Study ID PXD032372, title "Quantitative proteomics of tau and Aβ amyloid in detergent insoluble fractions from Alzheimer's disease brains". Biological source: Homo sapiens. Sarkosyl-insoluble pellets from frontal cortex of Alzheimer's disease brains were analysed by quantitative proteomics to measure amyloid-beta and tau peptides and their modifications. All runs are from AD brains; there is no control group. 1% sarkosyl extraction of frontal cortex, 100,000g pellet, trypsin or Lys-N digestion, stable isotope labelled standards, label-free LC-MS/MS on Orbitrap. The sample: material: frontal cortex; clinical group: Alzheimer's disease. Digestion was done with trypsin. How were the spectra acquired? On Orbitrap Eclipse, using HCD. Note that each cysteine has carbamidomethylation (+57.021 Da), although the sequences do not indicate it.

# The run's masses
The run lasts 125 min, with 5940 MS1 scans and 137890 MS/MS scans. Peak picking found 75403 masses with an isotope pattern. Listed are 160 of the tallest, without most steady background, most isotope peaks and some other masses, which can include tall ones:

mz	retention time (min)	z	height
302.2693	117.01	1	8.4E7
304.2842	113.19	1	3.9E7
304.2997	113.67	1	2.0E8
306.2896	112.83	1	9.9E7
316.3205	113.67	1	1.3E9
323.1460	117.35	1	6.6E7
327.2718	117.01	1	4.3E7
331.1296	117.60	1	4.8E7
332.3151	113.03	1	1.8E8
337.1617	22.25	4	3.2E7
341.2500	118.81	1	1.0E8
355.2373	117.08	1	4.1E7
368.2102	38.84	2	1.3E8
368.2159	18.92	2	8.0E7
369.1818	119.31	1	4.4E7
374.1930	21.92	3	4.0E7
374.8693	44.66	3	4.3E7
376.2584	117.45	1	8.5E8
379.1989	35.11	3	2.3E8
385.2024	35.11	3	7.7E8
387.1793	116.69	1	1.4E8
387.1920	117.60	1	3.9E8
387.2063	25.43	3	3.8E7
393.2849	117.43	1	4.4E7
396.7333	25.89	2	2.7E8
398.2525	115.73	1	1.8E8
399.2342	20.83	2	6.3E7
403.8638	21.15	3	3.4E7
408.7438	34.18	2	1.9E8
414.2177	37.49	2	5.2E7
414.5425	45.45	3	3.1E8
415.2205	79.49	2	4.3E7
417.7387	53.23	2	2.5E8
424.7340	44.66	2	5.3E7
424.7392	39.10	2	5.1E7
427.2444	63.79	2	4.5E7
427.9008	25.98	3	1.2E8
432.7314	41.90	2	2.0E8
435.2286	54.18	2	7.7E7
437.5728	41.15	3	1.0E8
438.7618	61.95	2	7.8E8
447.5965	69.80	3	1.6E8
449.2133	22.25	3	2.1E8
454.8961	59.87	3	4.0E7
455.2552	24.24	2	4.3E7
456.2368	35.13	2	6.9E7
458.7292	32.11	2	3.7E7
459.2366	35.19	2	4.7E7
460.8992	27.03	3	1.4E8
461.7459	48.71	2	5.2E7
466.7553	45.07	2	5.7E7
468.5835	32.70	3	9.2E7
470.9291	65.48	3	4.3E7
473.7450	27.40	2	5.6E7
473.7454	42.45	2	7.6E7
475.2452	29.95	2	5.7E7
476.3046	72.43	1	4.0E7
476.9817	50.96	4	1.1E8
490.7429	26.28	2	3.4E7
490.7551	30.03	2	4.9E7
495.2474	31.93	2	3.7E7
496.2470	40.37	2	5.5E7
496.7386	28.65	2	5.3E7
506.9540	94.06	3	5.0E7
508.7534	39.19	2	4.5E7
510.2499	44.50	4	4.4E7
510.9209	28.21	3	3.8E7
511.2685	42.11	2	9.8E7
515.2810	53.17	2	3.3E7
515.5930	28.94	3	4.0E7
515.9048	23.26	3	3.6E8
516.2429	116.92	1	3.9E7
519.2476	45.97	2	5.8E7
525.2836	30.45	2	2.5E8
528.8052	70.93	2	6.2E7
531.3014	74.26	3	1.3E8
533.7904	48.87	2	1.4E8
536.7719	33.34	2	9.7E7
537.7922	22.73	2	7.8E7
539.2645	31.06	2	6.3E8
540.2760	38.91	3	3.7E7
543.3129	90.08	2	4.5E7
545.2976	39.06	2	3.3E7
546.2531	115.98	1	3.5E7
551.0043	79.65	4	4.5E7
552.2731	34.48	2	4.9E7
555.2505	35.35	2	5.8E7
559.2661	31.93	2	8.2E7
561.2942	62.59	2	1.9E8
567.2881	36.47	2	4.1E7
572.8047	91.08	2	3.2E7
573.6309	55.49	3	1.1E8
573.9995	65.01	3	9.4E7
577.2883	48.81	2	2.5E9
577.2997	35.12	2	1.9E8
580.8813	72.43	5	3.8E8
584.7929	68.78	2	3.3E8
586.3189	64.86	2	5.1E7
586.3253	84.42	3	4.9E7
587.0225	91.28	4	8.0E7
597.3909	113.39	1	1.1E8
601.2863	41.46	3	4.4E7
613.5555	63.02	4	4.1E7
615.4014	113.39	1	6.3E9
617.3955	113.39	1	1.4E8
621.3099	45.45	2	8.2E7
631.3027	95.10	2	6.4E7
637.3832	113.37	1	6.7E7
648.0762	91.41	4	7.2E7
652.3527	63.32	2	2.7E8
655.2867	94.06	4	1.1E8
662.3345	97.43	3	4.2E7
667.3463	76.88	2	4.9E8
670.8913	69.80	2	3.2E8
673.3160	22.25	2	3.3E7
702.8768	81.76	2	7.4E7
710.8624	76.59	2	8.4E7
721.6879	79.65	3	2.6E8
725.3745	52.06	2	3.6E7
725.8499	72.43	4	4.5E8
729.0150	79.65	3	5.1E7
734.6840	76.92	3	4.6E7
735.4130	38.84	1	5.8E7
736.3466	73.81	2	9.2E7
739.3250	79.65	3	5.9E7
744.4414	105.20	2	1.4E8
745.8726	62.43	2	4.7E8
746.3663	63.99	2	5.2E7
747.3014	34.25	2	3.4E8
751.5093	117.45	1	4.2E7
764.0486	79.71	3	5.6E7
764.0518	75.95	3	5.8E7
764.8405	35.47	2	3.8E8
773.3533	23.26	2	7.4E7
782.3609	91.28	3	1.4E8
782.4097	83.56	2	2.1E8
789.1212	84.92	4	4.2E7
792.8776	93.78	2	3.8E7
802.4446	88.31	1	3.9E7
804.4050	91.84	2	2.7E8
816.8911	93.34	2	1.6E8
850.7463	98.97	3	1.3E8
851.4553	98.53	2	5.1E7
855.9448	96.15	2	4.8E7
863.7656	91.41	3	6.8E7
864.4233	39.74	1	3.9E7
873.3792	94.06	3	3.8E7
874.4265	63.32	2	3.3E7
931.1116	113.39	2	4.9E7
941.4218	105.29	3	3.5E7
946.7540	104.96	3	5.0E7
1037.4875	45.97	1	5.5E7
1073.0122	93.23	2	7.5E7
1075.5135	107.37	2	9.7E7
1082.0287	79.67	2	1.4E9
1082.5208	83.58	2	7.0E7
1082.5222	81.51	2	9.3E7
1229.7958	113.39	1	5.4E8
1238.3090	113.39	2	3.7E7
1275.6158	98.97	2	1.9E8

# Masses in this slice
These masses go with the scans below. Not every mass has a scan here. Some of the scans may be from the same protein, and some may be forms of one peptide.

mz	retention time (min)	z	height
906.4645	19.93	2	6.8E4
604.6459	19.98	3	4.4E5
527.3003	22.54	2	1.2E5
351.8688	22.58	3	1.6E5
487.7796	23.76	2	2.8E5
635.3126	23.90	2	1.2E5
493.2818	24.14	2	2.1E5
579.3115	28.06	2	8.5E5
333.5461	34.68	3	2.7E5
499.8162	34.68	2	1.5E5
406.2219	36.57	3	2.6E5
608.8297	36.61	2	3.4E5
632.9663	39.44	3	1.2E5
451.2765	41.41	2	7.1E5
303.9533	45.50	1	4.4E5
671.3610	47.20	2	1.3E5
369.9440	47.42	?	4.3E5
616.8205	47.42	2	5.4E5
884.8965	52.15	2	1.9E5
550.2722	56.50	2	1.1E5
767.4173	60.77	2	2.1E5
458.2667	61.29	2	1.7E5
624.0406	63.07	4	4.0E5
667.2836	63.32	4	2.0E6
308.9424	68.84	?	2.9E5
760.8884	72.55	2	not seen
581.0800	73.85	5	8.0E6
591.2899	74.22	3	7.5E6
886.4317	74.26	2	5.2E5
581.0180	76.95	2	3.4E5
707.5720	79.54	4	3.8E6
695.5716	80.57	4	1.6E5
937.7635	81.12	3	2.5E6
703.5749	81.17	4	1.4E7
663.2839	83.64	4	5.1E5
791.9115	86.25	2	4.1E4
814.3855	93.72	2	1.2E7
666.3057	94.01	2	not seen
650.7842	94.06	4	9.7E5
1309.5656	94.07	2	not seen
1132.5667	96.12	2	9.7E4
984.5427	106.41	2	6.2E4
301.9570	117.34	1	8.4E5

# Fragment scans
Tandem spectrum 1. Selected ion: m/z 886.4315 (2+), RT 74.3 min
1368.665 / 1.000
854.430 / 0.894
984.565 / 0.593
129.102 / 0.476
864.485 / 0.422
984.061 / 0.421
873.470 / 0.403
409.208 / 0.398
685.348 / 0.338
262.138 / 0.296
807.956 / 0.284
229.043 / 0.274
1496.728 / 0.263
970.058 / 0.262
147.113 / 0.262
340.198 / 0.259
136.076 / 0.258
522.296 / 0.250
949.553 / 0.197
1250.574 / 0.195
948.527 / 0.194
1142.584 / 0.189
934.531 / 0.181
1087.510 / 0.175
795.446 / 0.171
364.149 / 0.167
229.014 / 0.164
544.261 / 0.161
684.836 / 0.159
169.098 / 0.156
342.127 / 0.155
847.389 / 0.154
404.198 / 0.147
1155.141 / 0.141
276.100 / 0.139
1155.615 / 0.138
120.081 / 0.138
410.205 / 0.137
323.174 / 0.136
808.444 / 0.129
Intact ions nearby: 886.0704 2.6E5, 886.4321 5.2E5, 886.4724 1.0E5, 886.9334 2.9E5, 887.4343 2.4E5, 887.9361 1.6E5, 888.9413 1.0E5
Peak annotations: 120.081: imm(F), 129.102: y1-H2O, 136.076: imm(Y), 147.113: y1, 262.138: y2, 276.100: internal-M(+15.99)GA, 340.198: b4-CH4SO, 364.149: internal-AEY, 404.198: b4, 409.208: y3, 522.296: y4, 544.261: b11++, 684.836: y12++, 685.348: y5, 854.430: precursor-CH4SO++, 1087.510: b11, 1142.584: y10, 1250.574: b12, 1368.665: y12, 1496.728: y14
Proposed peptide: KM(+15.99)GAPESGLAEYLFDK
Reliability: 99%

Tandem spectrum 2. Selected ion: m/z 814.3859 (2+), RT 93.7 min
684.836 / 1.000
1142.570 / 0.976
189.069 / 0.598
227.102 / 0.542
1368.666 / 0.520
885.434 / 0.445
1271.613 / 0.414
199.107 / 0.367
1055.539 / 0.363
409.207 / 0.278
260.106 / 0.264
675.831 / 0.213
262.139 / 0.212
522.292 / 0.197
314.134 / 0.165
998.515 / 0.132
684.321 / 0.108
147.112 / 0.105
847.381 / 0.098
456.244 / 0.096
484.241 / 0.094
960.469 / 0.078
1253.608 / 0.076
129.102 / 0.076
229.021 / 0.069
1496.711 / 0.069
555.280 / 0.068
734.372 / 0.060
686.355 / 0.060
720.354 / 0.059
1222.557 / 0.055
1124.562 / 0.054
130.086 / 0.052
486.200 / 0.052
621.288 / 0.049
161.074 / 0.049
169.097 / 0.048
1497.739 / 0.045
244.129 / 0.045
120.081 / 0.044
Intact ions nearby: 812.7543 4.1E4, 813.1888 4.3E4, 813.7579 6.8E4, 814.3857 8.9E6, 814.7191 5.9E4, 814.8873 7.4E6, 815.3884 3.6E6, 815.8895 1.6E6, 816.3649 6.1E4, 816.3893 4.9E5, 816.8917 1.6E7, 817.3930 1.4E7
Relative to scan 1, the neutral mass is about 144.09 Da lighter. Shared peaks include scan 1's y1, y2, y3, y4, y10, y12, y12++ and y14. Moved by the same mass: scan 1's b4 to 260.106 (b3 here).
Peak annotations: 120.081: imm(F), 129.102: y1-H2O, 130.086: y1-NH3, 147.112: y1, 161.074: a2, 169.097: internal-AP, 189.069: b2, 199.107: internal-PE-CO, 227.102: internal-PE, 244.129: y2-H2O, 260.106: b3, 262.139: y2, 314.134: internal-PES, 409.207: y3, 484.241: internal-PESGL, 486.200: b5, 522.292: y4, 555.280: internal-PESGLA, 675.831: y12-H2O++, 684.836: y12++, 720.354: y13++, 885.434: y7, 998.515: y8, 1055.539: y9, 1124.562: y10-H2O, 1142.570: y10, 1253.608: y11-H2O, 1271.613: y11, 1368.666: y12, 1496.711: y14
Proposed peptide: MGAPESGLAEYLFDK
Reliability: 99%

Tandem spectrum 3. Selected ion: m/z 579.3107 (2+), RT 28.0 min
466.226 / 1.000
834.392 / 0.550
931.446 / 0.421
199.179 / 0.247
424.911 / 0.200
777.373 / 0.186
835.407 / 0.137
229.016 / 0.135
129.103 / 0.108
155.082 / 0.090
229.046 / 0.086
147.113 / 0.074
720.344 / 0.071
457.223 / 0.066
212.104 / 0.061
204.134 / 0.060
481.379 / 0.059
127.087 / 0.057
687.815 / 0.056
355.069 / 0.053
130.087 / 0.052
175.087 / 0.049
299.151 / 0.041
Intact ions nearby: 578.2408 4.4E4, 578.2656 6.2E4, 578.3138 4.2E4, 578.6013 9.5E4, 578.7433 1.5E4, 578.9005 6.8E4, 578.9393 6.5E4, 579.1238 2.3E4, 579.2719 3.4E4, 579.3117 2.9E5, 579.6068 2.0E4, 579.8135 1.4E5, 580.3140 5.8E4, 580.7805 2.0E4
Peak annotations: 127.087: internal-PG-CO, 129.103: y1-H2O, 130.087: y1-NH3, 147.113: y1, 155.082: internal-PG, 199.179: a2, 204.134: y2, 212.104: internal-PGG, 457.223: y10-H2O++, 466.226: y10++, 720.344: y7, 777.373: y8, 834.392: y9, 931.446: y10
Proposed peptide: ILPGGSAEQTGK
Reliability: 99%

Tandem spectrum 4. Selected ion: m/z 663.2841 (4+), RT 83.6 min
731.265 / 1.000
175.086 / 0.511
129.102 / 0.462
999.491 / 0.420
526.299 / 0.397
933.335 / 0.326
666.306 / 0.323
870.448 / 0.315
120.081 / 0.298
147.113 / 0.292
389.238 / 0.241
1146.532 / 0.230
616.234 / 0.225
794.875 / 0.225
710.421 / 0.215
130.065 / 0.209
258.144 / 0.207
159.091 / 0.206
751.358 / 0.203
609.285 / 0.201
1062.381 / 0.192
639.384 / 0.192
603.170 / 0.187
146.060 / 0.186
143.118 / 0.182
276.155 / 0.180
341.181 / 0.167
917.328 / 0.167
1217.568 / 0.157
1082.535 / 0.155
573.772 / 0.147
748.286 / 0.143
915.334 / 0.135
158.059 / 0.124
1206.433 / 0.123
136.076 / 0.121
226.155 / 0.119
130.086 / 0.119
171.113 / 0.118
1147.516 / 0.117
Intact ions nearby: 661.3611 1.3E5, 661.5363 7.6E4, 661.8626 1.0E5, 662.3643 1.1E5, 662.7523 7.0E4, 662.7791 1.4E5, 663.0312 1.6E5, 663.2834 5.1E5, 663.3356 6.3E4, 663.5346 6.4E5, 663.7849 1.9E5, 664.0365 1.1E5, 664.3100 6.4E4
Peak annotations: 129.102: y1-H2O, 130.086: y1-NH3, 143.118: internal-GL-CO, 147.113: y1, 159.091: imm(W), 171.113: internal-GL, 226.155: b2, 258.144: y2-H2O, 276.155: y2, 341.181: b3, 389.238: y3, 526.299: y4, 573.772: y9++, 603.170: internal-PDCDD, 609.285: y10++, 616.234: b5, 639.384: y5, 666.306: y11++, 710.421: y6, 731.265: b6, 751.358: y13++, 794.875: y14++, 870.448: y7, 915.334: b7-H2O, 933.335: b7, 999.491: y8, 1062.381: b8, 1146.532: y9, 1206.433: b10, 1217.568: y10
Proposed peptide: KPDCDDW(+15.99)ESGLNAM(+15.99)ECALHLEK
Reliability: 75%
Other contenders: something else 25%

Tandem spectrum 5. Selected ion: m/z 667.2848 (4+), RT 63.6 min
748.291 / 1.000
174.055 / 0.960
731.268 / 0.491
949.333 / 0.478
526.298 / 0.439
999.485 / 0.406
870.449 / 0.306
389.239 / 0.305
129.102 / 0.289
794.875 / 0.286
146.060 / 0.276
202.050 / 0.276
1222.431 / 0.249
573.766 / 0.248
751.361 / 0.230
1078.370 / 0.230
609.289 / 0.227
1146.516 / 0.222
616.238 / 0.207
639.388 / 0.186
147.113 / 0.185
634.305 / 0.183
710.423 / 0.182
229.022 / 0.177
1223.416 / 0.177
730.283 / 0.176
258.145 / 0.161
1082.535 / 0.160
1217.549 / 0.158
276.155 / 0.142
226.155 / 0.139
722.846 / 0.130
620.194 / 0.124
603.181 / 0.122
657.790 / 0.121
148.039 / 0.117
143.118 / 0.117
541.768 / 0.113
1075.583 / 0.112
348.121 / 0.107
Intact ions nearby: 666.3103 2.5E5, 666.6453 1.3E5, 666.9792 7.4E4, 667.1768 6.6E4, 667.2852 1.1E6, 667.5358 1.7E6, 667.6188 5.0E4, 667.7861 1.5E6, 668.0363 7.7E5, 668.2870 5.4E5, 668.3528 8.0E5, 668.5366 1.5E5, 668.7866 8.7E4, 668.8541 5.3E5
Peak annotations: 129.102: y1-H2O, 147.113: y1, 226.155: b2, 258.145: y2-H2O, 276.155: y2, 348.121: internal-W(+31.99)E, 389.239: y3, 526.298: y4, 541.768: y9-CH4SO++, 573.766: y9++, 609.289: y10++, 616.238: b5, 639.388: y5, 657.790: y11-NH3++, 710.423: y6, 722.846: y12++, 731.268: b6, 751.361: y13++, 794.875: y14++, 870.449: y7, 949.333: b7, 999.485: y8, 1078.370: b8, 1082.535: y9-CH4SO, 1146.516: y9, 1222.431: b10
Proposed peptide: KPDCDDW(+31.99)ESGLNAM(+15.99)ECALHLEK
Reliability: 90%

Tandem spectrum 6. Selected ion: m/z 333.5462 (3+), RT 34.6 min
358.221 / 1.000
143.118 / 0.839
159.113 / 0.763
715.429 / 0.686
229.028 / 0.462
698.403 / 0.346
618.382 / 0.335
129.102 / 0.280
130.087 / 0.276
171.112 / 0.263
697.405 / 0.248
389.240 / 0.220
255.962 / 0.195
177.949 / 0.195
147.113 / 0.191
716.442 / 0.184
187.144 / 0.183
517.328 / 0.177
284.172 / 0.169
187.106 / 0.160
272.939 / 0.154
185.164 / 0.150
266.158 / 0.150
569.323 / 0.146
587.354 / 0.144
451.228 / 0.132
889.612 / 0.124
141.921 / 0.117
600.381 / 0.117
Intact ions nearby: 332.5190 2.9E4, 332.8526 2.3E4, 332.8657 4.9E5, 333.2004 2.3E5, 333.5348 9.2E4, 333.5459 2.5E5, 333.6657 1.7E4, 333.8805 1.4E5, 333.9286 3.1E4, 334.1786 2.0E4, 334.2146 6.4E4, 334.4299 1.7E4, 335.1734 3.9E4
Peak annotations: 129.102: y1-H2O, 130.087: y1-NH3, 143.118: a2, 147.113: y1, 171.112: b2, 358.221: y6++, 389.240: y3, 517.328: y4, 618.382: y5, 698.403: y6-NH3, 715.429: y6
Proposed peptide: AVLPTKLEK
Reliability: 99%

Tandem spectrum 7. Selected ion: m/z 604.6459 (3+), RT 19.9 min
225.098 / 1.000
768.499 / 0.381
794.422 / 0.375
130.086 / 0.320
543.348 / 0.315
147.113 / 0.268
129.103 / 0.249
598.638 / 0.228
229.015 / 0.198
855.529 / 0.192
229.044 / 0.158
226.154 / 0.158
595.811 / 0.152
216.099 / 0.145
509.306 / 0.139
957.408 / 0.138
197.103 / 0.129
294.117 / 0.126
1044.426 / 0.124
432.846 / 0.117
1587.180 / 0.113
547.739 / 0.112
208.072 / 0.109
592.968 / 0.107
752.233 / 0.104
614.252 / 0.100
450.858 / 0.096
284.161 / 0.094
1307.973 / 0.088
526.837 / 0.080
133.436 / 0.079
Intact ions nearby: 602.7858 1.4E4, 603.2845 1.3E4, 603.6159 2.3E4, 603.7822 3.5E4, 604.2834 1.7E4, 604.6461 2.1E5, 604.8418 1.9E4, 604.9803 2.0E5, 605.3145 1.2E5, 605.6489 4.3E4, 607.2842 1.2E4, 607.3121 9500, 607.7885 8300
Peak annotations: 129.103: y1-H2O, 130.086: y1-NH3, 147.113: y1, 197.103: a2, 216.099: internal-SQ, 225.098: b2, 226.154: internal-PK, 284.161: internal-PSV, 294.117: b3-H2O, 509.306: internal-PKPSV, 543.348: y5, 598.638: precursor-H2O+++, 614.252: b6, 768.499: y7, 794.422: y15++, 855.529: y8, 957.408: b9, 1044.426: b10
Proposed peptide: SHSSQSSQQSPKPSVIK
Reliability: 90%

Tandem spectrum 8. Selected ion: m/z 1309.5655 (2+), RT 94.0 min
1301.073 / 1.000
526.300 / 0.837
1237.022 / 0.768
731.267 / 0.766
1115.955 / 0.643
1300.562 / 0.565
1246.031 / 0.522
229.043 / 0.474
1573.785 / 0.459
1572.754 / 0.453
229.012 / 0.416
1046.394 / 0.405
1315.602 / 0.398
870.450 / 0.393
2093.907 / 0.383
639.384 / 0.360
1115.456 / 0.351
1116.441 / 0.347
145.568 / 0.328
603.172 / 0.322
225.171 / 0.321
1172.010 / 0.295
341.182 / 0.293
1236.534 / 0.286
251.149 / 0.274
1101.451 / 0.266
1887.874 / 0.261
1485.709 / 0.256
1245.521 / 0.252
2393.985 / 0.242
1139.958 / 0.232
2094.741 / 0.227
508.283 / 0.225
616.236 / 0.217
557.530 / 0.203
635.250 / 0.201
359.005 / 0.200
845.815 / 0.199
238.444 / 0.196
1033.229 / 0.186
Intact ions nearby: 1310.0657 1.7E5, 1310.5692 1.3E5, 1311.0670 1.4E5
Compared with scan 5, this peptide measures about 47.99 Da lighter. Recurring here: scan 5's b5, b6, y4, y5 and y7.
Peak annotations: 251.149: internal-LH, 341.182: b3, 508.283: y4-H2O, 526.300: y4, 603.172: internal-PDCDD, 616.236: b5, 639.384: y5, 731.267: b6, 870.450: y7, 1046.394: b8, 1115.456: b19++, 1115.955: b19++ 13C, 1172.010: b20++, 1237.022: y21-NH3++, 1245.521: y21++, 1246.031: y21++ 13C, 1300.562: precursor-H2O++, 1301.073: precursor-NH3++, 1315.602: y11, 1485.709: y13, 1572.754: y14, 1887.874: y16
Proposed peptide: KPDCDDWESGLNAMECALHLEK
Reliability: 99%

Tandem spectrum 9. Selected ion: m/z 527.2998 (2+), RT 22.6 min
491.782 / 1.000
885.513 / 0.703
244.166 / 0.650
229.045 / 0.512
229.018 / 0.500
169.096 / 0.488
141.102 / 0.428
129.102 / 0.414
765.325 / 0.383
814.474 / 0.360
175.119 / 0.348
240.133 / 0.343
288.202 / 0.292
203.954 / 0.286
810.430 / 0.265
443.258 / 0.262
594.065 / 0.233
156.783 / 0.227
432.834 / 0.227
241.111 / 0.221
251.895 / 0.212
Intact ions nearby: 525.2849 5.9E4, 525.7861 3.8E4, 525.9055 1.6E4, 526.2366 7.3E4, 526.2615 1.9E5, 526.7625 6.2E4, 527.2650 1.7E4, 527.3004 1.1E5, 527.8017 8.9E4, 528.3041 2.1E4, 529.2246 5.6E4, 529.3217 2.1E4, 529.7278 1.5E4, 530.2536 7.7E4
Peak annotations: 129.102: y1-H2O, 141.102: a2, 169.096: b2, 240.133: b3, 244.166: y2, 443.258: y8++, 491.782: y9++, 810.430: b8, 814.474: y7, 885.513: y8
Proposed peptide: APAAEKLEPK
Reliability: 90%

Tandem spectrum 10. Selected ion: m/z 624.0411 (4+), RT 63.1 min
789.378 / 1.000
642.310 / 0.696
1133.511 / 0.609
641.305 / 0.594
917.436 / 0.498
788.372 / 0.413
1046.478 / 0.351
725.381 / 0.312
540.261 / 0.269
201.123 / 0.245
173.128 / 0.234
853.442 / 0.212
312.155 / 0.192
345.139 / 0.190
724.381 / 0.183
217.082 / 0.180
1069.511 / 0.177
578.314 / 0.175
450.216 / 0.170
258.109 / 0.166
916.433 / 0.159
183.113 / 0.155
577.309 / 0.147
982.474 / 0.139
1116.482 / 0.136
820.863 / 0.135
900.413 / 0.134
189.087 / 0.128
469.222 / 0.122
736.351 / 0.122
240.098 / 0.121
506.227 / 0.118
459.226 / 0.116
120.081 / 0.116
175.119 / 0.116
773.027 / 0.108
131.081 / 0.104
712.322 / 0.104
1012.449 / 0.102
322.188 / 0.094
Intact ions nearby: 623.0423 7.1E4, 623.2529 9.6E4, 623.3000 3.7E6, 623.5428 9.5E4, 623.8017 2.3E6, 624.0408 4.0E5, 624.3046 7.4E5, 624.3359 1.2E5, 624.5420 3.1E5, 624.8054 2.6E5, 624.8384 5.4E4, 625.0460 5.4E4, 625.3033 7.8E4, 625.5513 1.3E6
Peak annotations: 131.081: a2, 175.119: y1, 712.322: y6, 820.863: y14++, 1012.449: y8
Proposed peptide: GTESLDHLAGLSHYYHADTSYR
Reliability: 60%
Other contenders: something else 40%

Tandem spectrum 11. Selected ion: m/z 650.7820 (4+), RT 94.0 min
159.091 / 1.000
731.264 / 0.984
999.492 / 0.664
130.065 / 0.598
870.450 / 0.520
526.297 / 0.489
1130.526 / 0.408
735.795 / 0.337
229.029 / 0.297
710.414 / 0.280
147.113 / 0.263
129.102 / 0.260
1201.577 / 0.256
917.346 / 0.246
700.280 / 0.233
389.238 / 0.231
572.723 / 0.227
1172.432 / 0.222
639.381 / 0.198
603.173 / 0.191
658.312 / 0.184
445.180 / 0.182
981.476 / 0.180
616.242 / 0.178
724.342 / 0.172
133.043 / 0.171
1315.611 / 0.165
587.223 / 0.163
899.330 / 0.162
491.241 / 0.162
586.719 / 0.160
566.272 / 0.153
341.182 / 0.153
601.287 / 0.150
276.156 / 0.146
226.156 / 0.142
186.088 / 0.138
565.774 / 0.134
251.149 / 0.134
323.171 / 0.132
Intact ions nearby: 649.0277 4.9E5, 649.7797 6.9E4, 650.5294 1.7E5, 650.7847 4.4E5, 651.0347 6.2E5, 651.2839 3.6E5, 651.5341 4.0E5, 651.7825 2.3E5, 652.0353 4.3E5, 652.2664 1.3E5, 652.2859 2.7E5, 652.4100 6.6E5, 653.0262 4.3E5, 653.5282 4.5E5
Compared with scan 8, the neutral mass is about 18.02 Da lighter. The peaks in common include that scan's b3, b5, b6, y4, y5, y7 and y11.
Peak annotations: 129.102: y1-H2O, 133.043: imm(C(cam)), 147.113: y1, 159.091: imm(W), 186.088: internal-NA, 226.156: b2, 251.149: internal-LH, 276.156: y2, 323.171: b3-H2O, 341.182: b3, 389.238: y3, 491.241: y8-H2O++, 526.297: y4, 565.774: y9++, 566.272: y9++ 13C, 586.719: b10++, 587.223: b10++ 13C, 601.287: y10++, 603.173: internal-PDCDD, 616.242: b5, 639.381: y5, 658.312: y11++, 700.280: b12++, 710.414: y6, 731.264: b6, 735.795: b13++, 870.450: y7, 899.330: b7-H2O, 917.346: b7, 981.476: y8-H2O, 999.492: y8, 1130.526: y9, 1172.432: b10, 1201.577: y10, 1315.611: y11
Proposed peptide: KPDCDDWES(-18.01)GLNAMECALHLEK
Reliability: 70%
Other contenders: KPDCDDWE(-18.01)SGLNAMECALHLEK 15%; something else 15%
Too few site-determining ions to place the modification firmly.

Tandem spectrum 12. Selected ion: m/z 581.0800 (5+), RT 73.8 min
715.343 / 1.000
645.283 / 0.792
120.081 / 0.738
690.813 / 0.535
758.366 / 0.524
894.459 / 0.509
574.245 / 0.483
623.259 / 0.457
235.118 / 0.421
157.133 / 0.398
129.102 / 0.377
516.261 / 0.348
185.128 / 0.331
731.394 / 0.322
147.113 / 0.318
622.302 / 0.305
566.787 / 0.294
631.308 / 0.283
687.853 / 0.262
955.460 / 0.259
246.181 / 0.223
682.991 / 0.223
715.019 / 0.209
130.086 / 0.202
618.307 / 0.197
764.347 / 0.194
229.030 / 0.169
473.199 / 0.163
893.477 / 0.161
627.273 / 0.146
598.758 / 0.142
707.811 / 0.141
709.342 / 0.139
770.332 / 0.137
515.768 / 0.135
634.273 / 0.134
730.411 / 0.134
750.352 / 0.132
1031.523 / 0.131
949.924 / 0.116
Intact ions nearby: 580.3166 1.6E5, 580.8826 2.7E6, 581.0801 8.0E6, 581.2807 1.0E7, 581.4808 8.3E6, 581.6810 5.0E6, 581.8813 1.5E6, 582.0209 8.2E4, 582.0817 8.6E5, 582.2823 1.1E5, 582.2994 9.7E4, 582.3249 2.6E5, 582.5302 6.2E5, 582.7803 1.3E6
Peak annotations: 120.081: imm(F), 129.102: y1-H2O, 130.086: y1-NH3, 147.113: y1, 157.133: a2, 185.128: b2, 235.118: internal-PH, 246.181: y2, 473.199: internal-DKND, 516.261: y8++, 566.787: y9++, 618.307: y5, 622.302: y10-H2O++, 623.259: internal-PHLCD, 631.308: y10++, 682.991: y16+++, 687.853: y11++, 690.813: b12++, 715.343: y17+++, 731.394: y6, 758.366: b7, 764.347: b13++, 770.332: internal-PHLCDF, 894.459: y7, 955.460: y15++, 1031.523: y8
Proposed peptide: LATDKNDPHLCDFIETHYLN(+0.98)EQVK
Reliability: 75%
Other contenders: LATDKNDPHLCDFIETHYLNEQ(+0.98)VK 20%
Too few site-determining ions to place the modification firmly.

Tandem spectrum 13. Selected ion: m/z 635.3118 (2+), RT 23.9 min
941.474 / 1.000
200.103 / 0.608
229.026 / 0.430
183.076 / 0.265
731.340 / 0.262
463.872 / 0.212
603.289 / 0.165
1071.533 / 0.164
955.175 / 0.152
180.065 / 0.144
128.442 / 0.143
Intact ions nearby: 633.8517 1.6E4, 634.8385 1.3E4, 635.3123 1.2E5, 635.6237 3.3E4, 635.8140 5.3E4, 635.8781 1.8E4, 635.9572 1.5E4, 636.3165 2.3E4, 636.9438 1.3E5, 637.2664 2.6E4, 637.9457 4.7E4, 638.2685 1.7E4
Peak annotations: 183.076: b2-NH3, 200.103: b2, 603.289: y5, 731.340: y6, 941.474: y8
Proposed peptide: AQEPLQDQGQR
Reliability: 90%

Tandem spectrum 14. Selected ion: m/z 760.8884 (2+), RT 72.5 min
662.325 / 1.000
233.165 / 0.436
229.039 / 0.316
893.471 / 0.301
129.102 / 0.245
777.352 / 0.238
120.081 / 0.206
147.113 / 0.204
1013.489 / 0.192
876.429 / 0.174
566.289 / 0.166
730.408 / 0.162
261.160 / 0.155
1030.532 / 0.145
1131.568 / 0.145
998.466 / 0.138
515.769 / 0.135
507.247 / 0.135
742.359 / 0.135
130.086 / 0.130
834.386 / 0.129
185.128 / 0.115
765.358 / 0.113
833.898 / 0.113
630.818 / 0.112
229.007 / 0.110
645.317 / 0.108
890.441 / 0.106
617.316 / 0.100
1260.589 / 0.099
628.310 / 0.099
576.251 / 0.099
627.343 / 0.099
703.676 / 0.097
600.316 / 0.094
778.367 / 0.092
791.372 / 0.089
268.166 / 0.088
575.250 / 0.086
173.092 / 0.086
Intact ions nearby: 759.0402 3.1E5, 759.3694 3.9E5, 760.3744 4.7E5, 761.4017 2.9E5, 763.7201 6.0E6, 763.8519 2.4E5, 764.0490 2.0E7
Peak annotations: 120.081: imm(F), 129.102: y1-H2O, 130.086: y1-NH3, 147.113: y1, 233.165: a2, 261.160: b2, 515.769: y8++, 566.289: y9++, 600.316: a5, 617.316: y5, 628.310: b5, 630.818: y10++, 730.408: y6, 791.372: b6, 893.471: y7, 1030.532: y8, 1131.568: y9
Proposed peptide: FIETHYLNEQVK
Reliability: 99%

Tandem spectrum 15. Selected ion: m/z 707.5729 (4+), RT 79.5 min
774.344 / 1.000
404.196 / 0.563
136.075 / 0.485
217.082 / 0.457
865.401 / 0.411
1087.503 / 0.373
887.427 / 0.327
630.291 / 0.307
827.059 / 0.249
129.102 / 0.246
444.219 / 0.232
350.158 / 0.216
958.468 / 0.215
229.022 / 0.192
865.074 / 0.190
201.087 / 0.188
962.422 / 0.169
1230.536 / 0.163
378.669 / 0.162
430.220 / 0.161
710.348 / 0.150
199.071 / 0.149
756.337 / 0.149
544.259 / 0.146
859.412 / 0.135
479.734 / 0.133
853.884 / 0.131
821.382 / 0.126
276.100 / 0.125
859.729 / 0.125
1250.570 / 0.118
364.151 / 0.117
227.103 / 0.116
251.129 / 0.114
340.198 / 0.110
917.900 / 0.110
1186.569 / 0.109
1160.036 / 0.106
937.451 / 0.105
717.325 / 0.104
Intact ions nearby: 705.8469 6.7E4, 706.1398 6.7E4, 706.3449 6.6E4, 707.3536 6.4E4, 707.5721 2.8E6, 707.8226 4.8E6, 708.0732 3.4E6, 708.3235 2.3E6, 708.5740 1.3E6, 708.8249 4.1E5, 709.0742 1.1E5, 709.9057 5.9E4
Against scan 1, the neutral mass is about 1055.41 Da heavier. The peaks in common include scan 1's b4, b11, b11++ and b12.
Peak annotations: 136.075: imm(Y), 201.087: internal-AE, 217.082: y2-H2O, 227.103: internal-PE, 251.129: b5++, 276.100: internal-M(+15.99)GA, 340.198: b4-CH4SO, 350.158: b7-H2O++, 364.151: internal-AEY, 378.669: b8-H2O++, 404.196: b4, 444.219: b9++, 479.734: b10++, 544.259: b11++, 630.291: b6, 710.348: b8-CH4SO, 717.325: b7, 756.337: b8-H2O, 774.344: b8, 827.059: b23+++, 865.074: b24+++, 865.401: b24+++ 13C, 887.427: b9, 937.451: b17-NH3++, 958.468: b10, 962.422: y17-NH3++, 1087.503: b11, 1186.569: b12-CH4SO, 1250.570: b12
Proposed peptide: KM(+15.99)GAPESGLAEYLFDKHTLGDSDNES
Reliability: 90%

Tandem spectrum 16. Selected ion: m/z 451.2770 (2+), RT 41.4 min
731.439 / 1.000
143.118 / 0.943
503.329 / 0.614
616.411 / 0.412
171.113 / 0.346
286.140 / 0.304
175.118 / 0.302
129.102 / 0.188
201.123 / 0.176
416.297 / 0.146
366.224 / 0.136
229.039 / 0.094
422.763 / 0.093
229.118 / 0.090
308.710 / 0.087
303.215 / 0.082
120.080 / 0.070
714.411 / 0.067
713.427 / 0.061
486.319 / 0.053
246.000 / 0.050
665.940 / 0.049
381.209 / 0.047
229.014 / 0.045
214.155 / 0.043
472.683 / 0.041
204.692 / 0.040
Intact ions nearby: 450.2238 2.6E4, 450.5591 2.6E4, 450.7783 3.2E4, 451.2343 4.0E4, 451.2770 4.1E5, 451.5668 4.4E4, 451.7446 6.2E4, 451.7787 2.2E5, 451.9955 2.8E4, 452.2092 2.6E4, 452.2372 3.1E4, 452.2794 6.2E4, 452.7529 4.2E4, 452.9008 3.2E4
Peak annotations: 143.118: a2, 171.113: b2, 175.118: y1, 201.123: internal-LS, 229.118: internal-LD, 286.140: b3, 303.215: y2, 308.710: y5++, 366.224: y6++, 381.209: b4-H2O, 416.297: y3, 422.763: y7++, 503.329: y4, 616.411: y5, 713.427: y6-H2O, 714.411: y6-NH3, 731.439: y6
Proposed peptide: GLDLSIKR
Reliability: 99%

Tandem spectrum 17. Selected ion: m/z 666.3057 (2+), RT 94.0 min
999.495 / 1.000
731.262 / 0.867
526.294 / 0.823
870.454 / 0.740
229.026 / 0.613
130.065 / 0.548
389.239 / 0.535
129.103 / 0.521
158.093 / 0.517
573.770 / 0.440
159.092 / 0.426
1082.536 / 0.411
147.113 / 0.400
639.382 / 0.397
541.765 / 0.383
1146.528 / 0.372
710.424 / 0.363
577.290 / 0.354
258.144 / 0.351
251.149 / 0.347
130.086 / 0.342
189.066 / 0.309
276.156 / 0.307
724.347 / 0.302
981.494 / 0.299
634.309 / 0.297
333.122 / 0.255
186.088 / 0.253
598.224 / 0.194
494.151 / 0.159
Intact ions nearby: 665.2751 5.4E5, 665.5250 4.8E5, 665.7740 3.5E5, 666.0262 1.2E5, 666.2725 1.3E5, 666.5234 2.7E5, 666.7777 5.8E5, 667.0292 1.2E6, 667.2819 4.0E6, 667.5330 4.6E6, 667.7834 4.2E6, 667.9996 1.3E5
Against scan 8, the neutral mass is about 1286.52 Da lighter. The peaks in common include scan 8's y4, y5 and y7.
Peak annotations: 129.103: y1-H2O, 130.086: y1-NH3, 147.113: y1, 158.093: a2, 186.088: b2, 251.149: internal-LH, 258.144: y2-H2O, 276.156: y2, 333.122: b3, 389.239: y3, 526.294: y4, 573.770: y9++, 634.309: precursor-CH4SO++, 639.382: y5, 710.424: y6, 870.454: y7, 981.494: y8-H2O, 999.495: y8, 1082.536: y9-CH4SO, 1146.528: y9
Proposed peptide: NAM(+15.99)ECALHLEK
Reliability: 99%

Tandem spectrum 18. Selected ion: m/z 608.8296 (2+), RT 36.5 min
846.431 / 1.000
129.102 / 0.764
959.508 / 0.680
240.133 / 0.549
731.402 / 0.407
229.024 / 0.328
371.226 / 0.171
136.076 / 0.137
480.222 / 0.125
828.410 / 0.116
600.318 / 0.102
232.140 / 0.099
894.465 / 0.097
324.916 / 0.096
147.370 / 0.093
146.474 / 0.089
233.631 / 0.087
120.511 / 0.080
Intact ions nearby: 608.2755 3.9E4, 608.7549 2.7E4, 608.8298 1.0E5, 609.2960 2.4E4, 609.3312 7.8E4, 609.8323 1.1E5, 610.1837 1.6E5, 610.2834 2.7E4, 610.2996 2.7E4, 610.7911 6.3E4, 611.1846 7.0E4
Peak annotations: 240.133: b2-H2O, 371.226: b3, 600.318: precursor-NH3++, 731.402: y6, 828.410: y7-H2O, 846.431: y7, 959.508: y8
Proposed peptide: KELDQVISER
Reliability: 90%

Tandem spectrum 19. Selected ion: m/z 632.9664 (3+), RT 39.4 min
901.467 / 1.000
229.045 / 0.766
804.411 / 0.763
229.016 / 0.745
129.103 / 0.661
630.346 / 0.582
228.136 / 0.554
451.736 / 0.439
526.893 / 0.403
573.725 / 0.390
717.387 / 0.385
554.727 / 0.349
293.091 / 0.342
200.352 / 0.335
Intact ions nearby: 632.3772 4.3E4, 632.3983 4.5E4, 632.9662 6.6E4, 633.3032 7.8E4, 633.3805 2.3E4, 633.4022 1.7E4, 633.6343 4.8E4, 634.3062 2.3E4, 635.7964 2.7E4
Peak annotations: 129.103: y1-H2O, 630.346: y6, 717.387: y7, 804.411: y8, 901.467: y9
Proposed peptide: KDSFSQESSPSSPSDLAK
Reliability: 60%
Other contenders: something else 40%

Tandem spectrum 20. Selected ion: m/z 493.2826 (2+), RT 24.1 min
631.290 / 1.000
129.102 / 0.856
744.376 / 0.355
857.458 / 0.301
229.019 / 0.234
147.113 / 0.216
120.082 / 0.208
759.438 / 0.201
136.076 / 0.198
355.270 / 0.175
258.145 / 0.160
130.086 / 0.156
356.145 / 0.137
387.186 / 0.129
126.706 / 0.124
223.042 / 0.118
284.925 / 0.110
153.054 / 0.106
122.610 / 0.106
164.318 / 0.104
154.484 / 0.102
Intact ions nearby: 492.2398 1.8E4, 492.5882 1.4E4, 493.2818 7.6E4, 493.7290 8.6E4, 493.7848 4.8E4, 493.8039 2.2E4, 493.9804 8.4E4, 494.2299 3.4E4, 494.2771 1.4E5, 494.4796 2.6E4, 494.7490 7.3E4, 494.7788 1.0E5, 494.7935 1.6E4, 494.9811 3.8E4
Peak annotations: 129.102: y1-H2O, 130.086: y1-NH3, 147.113: y1, 258.145: y2-H2O, 355.270: b3, 356.145: internal-PEE, 387.186: y3-H2O, 631.290: y5, 744.376: y6, 857.458: y7
Proposed peptide: KLIPEEEK
Reliability: 99%

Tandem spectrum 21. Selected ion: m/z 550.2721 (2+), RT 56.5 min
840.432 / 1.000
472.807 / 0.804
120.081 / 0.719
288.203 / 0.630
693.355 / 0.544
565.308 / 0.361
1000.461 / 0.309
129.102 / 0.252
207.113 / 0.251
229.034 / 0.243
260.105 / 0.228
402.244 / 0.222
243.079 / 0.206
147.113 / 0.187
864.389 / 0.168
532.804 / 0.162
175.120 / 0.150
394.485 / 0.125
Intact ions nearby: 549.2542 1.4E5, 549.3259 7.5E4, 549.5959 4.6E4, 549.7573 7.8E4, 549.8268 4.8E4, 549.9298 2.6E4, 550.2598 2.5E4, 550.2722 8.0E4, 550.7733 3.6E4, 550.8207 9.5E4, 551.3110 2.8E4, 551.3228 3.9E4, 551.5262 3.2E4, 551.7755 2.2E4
Peak annotations: 120.081: imm(F), 175.120: y1, 260.105: b2, 402.244: y3, 565.308: y4, 840.432: y6, 1000.461: y7
Proposed peptide: VCFQYLNR
Reliability: 99%

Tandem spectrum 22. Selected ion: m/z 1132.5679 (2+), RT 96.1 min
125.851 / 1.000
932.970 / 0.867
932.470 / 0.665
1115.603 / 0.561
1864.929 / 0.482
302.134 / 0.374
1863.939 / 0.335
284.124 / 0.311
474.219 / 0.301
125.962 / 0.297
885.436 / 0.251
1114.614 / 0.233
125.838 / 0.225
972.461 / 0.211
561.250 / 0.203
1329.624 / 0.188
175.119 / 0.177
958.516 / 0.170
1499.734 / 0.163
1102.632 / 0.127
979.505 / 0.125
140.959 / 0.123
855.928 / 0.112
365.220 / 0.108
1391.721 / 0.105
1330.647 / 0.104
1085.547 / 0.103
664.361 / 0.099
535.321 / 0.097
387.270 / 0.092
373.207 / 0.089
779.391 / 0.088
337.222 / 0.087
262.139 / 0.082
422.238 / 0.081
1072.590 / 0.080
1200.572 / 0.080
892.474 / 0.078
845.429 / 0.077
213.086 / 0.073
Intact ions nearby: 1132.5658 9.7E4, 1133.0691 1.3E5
Peak annotations: 213.086: b2-H2O, 262.139: y2, 284.124: b3-H2O, 302.134: b3, 365.220: internal-PGPL, 422.238: internal-PGPLG, 474.219: y4, 535.321: internal-PGPLGI, 561.250: y5, 885.436: y8, 932.470: y18++, 932.970: y18++ 13C, 972.461: y9, 1085.547: y10, 1200.572: y11, 1329.624: y12, 1499.734: y14, 1863.939: y18, 1864.929: y18 13C
Proposed peptide: ETAVPGPLGIEDISPNLSPDDK
Reliability: 99%

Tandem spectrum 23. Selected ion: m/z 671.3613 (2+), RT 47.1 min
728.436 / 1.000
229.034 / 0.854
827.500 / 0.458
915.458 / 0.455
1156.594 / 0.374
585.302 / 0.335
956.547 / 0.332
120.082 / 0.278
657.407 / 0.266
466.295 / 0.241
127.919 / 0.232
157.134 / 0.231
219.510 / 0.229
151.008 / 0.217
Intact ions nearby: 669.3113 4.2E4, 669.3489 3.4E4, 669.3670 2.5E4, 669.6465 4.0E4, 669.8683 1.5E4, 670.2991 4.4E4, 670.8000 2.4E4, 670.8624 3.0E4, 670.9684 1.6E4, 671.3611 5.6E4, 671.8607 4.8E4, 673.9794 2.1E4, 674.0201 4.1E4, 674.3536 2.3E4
Peak annotations: 657.407: y6, 728.436: y7, 827.500: y8, 956.547: y9
Proposed peptide: EQQEVAAAVIQR
Reliability: 90%

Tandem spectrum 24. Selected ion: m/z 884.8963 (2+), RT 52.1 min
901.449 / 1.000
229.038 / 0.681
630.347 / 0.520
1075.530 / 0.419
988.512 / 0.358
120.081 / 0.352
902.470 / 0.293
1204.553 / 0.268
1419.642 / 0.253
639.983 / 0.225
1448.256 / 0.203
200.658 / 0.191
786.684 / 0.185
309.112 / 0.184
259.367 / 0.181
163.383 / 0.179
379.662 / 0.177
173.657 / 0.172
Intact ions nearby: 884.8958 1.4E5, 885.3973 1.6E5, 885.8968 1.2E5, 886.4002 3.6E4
Peak annotations: 120.081: imm(F), 630.347: y6, 901.449: y9, 988.512: y10, 1075.530: y11, 1204.553: y12, 1419.642: y14
Proposed peptide: DSFSQESSPSSPSDLAK
Reliability: 90%

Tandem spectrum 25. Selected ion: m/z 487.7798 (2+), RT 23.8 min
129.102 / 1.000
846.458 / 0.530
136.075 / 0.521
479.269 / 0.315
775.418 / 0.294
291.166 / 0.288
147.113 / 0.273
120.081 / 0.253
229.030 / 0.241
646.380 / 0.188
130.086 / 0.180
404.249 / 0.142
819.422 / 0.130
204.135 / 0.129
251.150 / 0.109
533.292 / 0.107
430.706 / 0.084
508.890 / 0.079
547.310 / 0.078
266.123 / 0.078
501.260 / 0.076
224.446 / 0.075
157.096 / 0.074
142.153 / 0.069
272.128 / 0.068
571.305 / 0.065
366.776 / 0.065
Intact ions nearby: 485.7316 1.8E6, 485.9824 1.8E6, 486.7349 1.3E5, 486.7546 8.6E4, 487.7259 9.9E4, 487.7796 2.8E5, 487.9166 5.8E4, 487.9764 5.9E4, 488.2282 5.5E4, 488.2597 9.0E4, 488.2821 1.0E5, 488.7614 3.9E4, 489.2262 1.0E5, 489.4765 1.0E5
Peak annotations: 129.102: y1-H2O, 130.086: y1-NH3, 147.113: y1, 204.135: y2, 291.166: y3, 404.249: y4, 479.269: precursor-NH3++, 533.292: y5, 571.305: b5, 646.380: y6, 775.418: y7, 846.458: y8
Proposed peptide: KAELEISGK
Reliability: 99%

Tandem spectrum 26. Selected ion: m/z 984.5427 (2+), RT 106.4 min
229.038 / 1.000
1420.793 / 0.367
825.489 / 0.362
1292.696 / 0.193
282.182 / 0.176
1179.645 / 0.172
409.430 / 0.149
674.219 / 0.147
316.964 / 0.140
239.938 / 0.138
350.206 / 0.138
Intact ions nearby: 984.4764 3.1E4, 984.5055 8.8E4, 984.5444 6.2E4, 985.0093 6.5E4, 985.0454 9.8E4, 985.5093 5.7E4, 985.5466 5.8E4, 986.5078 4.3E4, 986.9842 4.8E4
Peak annotations: 282.182: internal-PAL, 825.489: b7, 1179.645: b10, 1292.696: b11, 1420.793: b12
Proposed peptide: RVDIEVLPQELQPALTF
Reliability: 80%
Other contenders: something else 20%

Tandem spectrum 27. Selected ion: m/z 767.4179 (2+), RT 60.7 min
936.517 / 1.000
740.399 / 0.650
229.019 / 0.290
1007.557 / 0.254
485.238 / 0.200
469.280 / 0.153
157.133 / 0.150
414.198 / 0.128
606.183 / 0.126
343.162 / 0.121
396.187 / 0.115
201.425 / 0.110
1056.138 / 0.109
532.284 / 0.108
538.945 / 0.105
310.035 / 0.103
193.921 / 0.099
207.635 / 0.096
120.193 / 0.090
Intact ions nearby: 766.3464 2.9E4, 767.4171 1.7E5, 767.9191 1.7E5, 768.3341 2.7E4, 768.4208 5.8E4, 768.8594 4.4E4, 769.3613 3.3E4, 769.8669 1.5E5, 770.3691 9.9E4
Peak annotations: 157.133: a2, 343.162: internal-LGGD, 396.187: b5-H2O, 414.198: b5, 469.280: y4, 740.399: y7, 936.517: y9, 1007.557: y10
Proposed peptide: ALGGDLAPVPSSPQPK
Reliability: 90%

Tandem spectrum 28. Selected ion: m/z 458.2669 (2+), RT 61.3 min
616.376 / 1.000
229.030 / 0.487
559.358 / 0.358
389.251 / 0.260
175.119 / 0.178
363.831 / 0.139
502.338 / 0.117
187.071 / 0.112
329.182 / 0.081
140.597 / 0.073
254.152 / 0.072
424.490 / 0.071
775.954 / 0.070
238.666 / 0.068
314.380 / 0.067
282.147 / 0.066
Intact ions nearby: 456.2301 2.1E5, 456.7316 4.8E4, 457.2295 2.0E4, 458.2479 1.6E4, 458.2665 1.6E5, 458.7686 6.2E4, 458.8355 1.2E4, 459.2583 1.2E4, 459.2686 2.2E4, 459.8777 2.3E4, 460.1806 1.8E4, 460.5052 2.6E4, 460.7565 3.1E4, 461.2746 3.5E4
Peak annotations: 175.119: y1, 187.071: b2, 282.147: b3-H2O, 329.182: internal-GGLT, 389.251: y3, 502.338: y4, 559.358: y5, 616.376: y6
Proposed peptide: EGLGGLTLR
Reliability: 99%

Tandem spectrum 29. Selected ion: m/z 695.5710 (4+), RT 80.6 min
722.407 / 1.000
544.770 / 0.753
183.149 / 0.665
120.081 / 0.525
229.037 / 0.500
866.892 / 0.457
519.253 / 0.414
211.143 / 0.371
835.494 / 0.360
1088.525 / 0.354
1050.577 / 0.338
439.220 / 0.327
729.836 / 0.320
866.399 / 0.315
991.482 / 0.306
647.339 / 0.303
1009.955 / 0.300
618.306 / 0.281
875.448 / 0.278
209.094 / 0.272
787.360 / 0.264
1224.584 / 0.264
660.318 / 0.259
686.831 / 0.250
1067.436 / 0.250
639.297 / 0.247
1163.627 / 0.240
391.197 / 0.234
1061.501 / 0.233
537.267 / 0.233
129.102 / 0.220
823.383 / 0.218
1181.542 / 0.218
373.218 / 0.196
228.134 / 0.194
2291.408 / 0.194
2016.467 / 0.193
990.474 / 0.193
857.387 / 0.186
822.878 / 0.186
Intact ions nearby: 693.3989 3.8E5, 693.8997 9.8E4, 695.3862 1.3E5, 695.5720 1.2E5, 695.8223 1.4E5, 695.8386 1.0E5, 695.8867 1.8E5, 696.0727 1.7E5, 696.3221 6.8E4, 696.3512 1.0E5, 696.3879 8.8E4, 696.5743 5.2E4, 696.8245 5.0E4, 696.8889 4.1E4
Peak annotations: 120.081: imm(F), 373.218: y3, 647.339: y5, 729.836: y12++, 787.360: y13++, 822.878: y14++, 823.383: y14++ 13C, 857.387: y15-H2O++, 866.399: y15++, 875.448: y7, 990.474: y8, 1009.955: y18++, 1061.501: y9, 1224.584: y10
Proposed peptide: SSMASSPISSISADSFYADIDHHTPR
Reliability: 90%

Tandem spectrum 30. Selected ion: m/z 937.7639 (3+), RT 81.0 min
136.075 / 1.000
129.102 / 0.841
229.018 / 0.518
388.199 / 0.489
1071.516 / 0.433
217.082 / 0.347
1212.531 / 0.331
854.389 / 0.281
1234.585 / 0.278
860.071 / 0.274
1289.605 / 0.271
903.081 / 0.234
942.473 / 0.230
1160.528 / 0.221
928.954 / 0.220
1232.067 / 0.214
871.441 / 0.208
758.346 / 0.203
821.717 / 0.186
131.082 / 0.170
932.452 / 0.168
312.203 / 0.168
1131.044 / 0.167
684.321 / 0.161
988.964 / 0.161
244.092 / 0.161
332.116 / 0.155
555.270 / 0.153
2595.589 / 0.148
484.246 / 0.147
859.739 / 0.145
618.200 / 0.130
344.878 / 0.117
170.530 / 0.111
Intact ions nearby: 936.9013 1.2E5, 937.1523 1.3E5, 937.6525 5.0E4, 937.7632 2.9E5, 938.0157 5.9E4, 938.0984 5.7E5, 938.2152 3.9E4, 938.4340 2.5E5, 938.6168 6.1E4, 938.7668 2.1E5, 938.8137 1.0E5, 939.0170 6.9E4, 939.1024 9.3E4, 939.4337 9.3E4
Against scan 15, the neutral mass is about 15.99 Da lighter. Shifted by that mass: scan 15's b4 to 388.199, b8 to 758.346, b9 to 871.441, b10 to 942.473, b11 to 1071.516.
Peak annotations: 136.075: imm(Y), 217.082: y2-H2O, 244.092: internal-NE, 388.199: b4, 758.346: b8, 871.441: b9, 928.954: b17-H2O++, 942.473: b10, 1071.516: b11, 1131.044: b21++, 1212.531: y22++, 1232.067: b23++, 1234.585: b12
Proposed peptide: KMGAPESGLAEYLFDKHTLGDSDNES
Reliability: 90%

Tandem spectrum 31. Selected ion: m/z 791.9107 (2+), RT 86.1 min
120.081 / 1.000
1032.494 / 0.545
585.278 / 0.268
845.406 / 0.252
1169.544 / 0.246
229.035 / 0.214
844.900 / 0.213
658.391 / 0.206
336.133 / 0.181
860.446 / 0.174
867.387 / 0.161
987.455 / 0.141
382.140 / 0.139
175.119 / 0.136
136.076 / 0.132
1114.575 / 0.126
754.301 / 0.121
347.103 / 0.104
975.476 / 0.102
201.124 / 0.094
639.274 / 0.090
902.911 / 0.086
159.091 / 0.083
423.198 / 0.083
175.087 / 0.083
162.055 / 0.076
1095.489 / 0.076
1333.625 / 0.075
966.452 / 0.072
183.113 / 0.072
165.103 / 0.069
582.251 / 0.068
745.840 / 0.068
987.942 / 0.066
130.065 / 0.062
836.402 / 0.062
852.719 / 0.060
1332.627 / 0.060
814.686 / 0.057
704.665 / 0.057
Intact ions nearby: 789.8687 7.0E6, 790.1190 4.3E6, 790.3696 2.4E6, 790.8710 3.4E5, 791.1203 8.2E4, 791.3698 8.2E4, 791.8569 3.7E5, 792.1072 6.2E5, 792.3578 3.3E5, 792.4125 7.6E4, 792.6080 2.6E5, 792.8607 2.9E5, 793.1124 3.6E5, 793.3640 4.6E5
Peak annotations: none made
Proposed peptide: no peptide assigned

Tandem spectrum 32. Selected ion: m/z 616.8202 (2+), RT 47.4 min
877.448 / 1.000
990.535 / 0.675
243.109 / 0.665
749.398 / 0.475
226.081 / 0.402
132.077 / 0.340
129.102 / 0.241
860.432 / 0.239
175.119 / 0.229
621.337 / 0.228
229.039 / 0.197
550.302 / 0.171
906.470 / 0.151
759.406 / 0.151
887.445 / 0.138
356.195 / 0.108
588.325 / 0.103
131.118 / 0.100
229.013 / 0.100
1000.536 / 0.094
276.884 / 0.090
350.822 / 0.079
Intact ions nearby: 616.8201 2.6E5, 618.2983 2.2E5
Peak annotations: 175.119: y1, 226.081: b2-NH3, 243.109: b2, 356.195: b3, 550.302: y4, 621.337: y5, 749.398: y6, 860.432: y7-NH3, 877.448: y7, 990.535: y8
Proposed peptide: NQIQQAFVER
Reliability: 99%

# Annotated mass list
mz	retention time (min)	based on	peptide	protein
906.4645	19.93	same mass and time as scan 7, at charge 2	SHSSQSSQQSPKPSVIK	PCLO
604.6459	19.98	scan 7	SHSSQSSQQSPKPSVIK	PCLO
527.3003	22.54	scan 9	APAAEKLEPK	PCLO
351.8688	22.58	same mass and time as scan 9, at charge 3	APAAEKLEPK	PCLO
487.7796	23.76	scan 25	KAELEISGK	KIAA1217
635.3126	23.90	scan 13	AQEPLQDQGQR	IQSEC3
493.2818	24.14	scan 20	KLIPEEEK	PCLO
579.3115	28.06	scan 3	ILPGGSAEQTGK	PCLO
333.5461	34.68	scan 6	AVLPTKLEK	PCLO
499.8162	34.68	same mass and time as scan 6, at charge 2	AVLPTKLEK	PCLO
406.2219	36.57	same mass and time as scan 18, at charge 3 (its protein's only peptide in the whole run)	KELDQVISER	CFAP58 (rests on one peptide)
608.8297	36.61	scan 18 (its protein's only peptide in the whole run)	KELDQVISER	CFAP58 (rests on one peptide)
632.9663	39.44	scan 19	KDSFSQESSPSSPSDLAK (uncertain)	PCLO, if the peptide is right
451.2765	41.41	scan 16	GLDLSIKR	PCLO
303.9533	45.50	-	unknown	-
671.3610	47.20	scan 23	EQQEVAAAVIQR	CAMTA1 (or a close relative)
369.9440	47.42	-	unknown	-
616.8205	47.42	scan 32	NQIQQAFVER	MAST1 (or a close relative)
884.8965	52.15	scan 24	DSFSQESSPSSPSDLAK	PCLO
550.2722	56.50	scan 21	VCFQYLNR	PADI2
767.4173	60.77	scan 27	ALGGDLAPVPSSPQPK	PCLO
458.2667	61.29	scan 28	EGLGGLTLR	MAST1
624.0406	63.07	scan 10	GTESLDHLAGLSHYYHADTSYR (uncertain)	PCLO, if the peptide is right
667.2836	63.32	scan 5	KPDCDDW(+31.99)ESGLNAM(+15.99)ECALHLEK	FTH1
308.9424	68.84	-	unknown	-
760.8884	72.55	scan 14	FIETHYLNEQVK	FTH1
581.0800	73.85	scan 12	LATDKNDPHLCDFIETHYLN(+0.98)EQVK (site uncertain)	FTH1
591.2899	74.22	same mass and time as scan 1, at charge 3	KM(+15.99)GAPESGLAEYLFDK	FTH1
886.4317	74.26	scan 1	KM(+15.99)GAPESGLAEYLFDK	FTH1
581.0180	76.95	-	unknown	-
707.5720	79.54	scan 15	KM(+15.99)GAPESGLAEYLFDKHTLGDSDNES	FTH1
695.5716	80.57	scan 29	SSMASSPISSISADSFYADIDHHTPR	PCLO
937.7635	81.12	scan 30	KMGAPESGLAEYLFDKHTLGDSDNES	FTH1
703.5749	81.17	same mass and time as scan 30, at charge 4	KMGAPESGLAEYLFDKHTLGDSDNES	FTH1
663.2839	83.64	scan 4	KPDCDDW(+15.99)ESGLNAM(+15.99)ECALHLEK (uncertain)	FTH1, if the peptide is right
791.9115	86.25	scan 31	unknown	-
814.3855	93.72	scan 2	MGAPESGLAEYLFDK	FTH1
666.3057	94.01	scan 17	NAM(+15.99)ECALHLEK	FTH1
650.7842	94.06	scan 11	KPDCDDWES(-18.01)GLNAMECALHLEK (site uncertain)	FTH1
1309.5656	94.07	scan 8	KPDCDDWESGLNAMECALHLEK	FTH1
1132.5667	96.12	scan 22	ETAVPGPLGIEDISPNLSPDDK	TP53BP1
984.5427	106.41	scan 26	RVDIEVLPQELQPALTF (uncertain)	MADD, if the peptide is right
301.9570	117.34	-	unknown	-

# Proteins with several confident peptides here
- Scans 1, 2, 5, 8, 11, 12, 14, 15, 17 and 30: 7 peptides of Ferritin heavy chain (FTH1, P02794). These scans cover residues 88-109, 121-144 and 158-183 of its 183 residues. Scan 4 may belong here too.
- Scans 3, 6, 7, 9, 16, 20, 24, 27 and 29: 9 peptides of Protein piccolo (PCLO, Q9Y6V0). These scans cover residues 645-660, 1002-1011, 1043-1051, 1219-1226, 1395-1411, 4019-4044, 4300-4307, 4537-4548 and 4837-4853 of its 5142 residues. Scans 10 and 19 may belong here too.
- Scans 28 and 32: 2 peptides of Microtubule-associated serine/threonine-protein kinase 1 (MAST1, Q9Y2H9). These scans cover residues 414-423 and 754-762 of its 1570 residues. 1 of the peptides could also come from a close relative.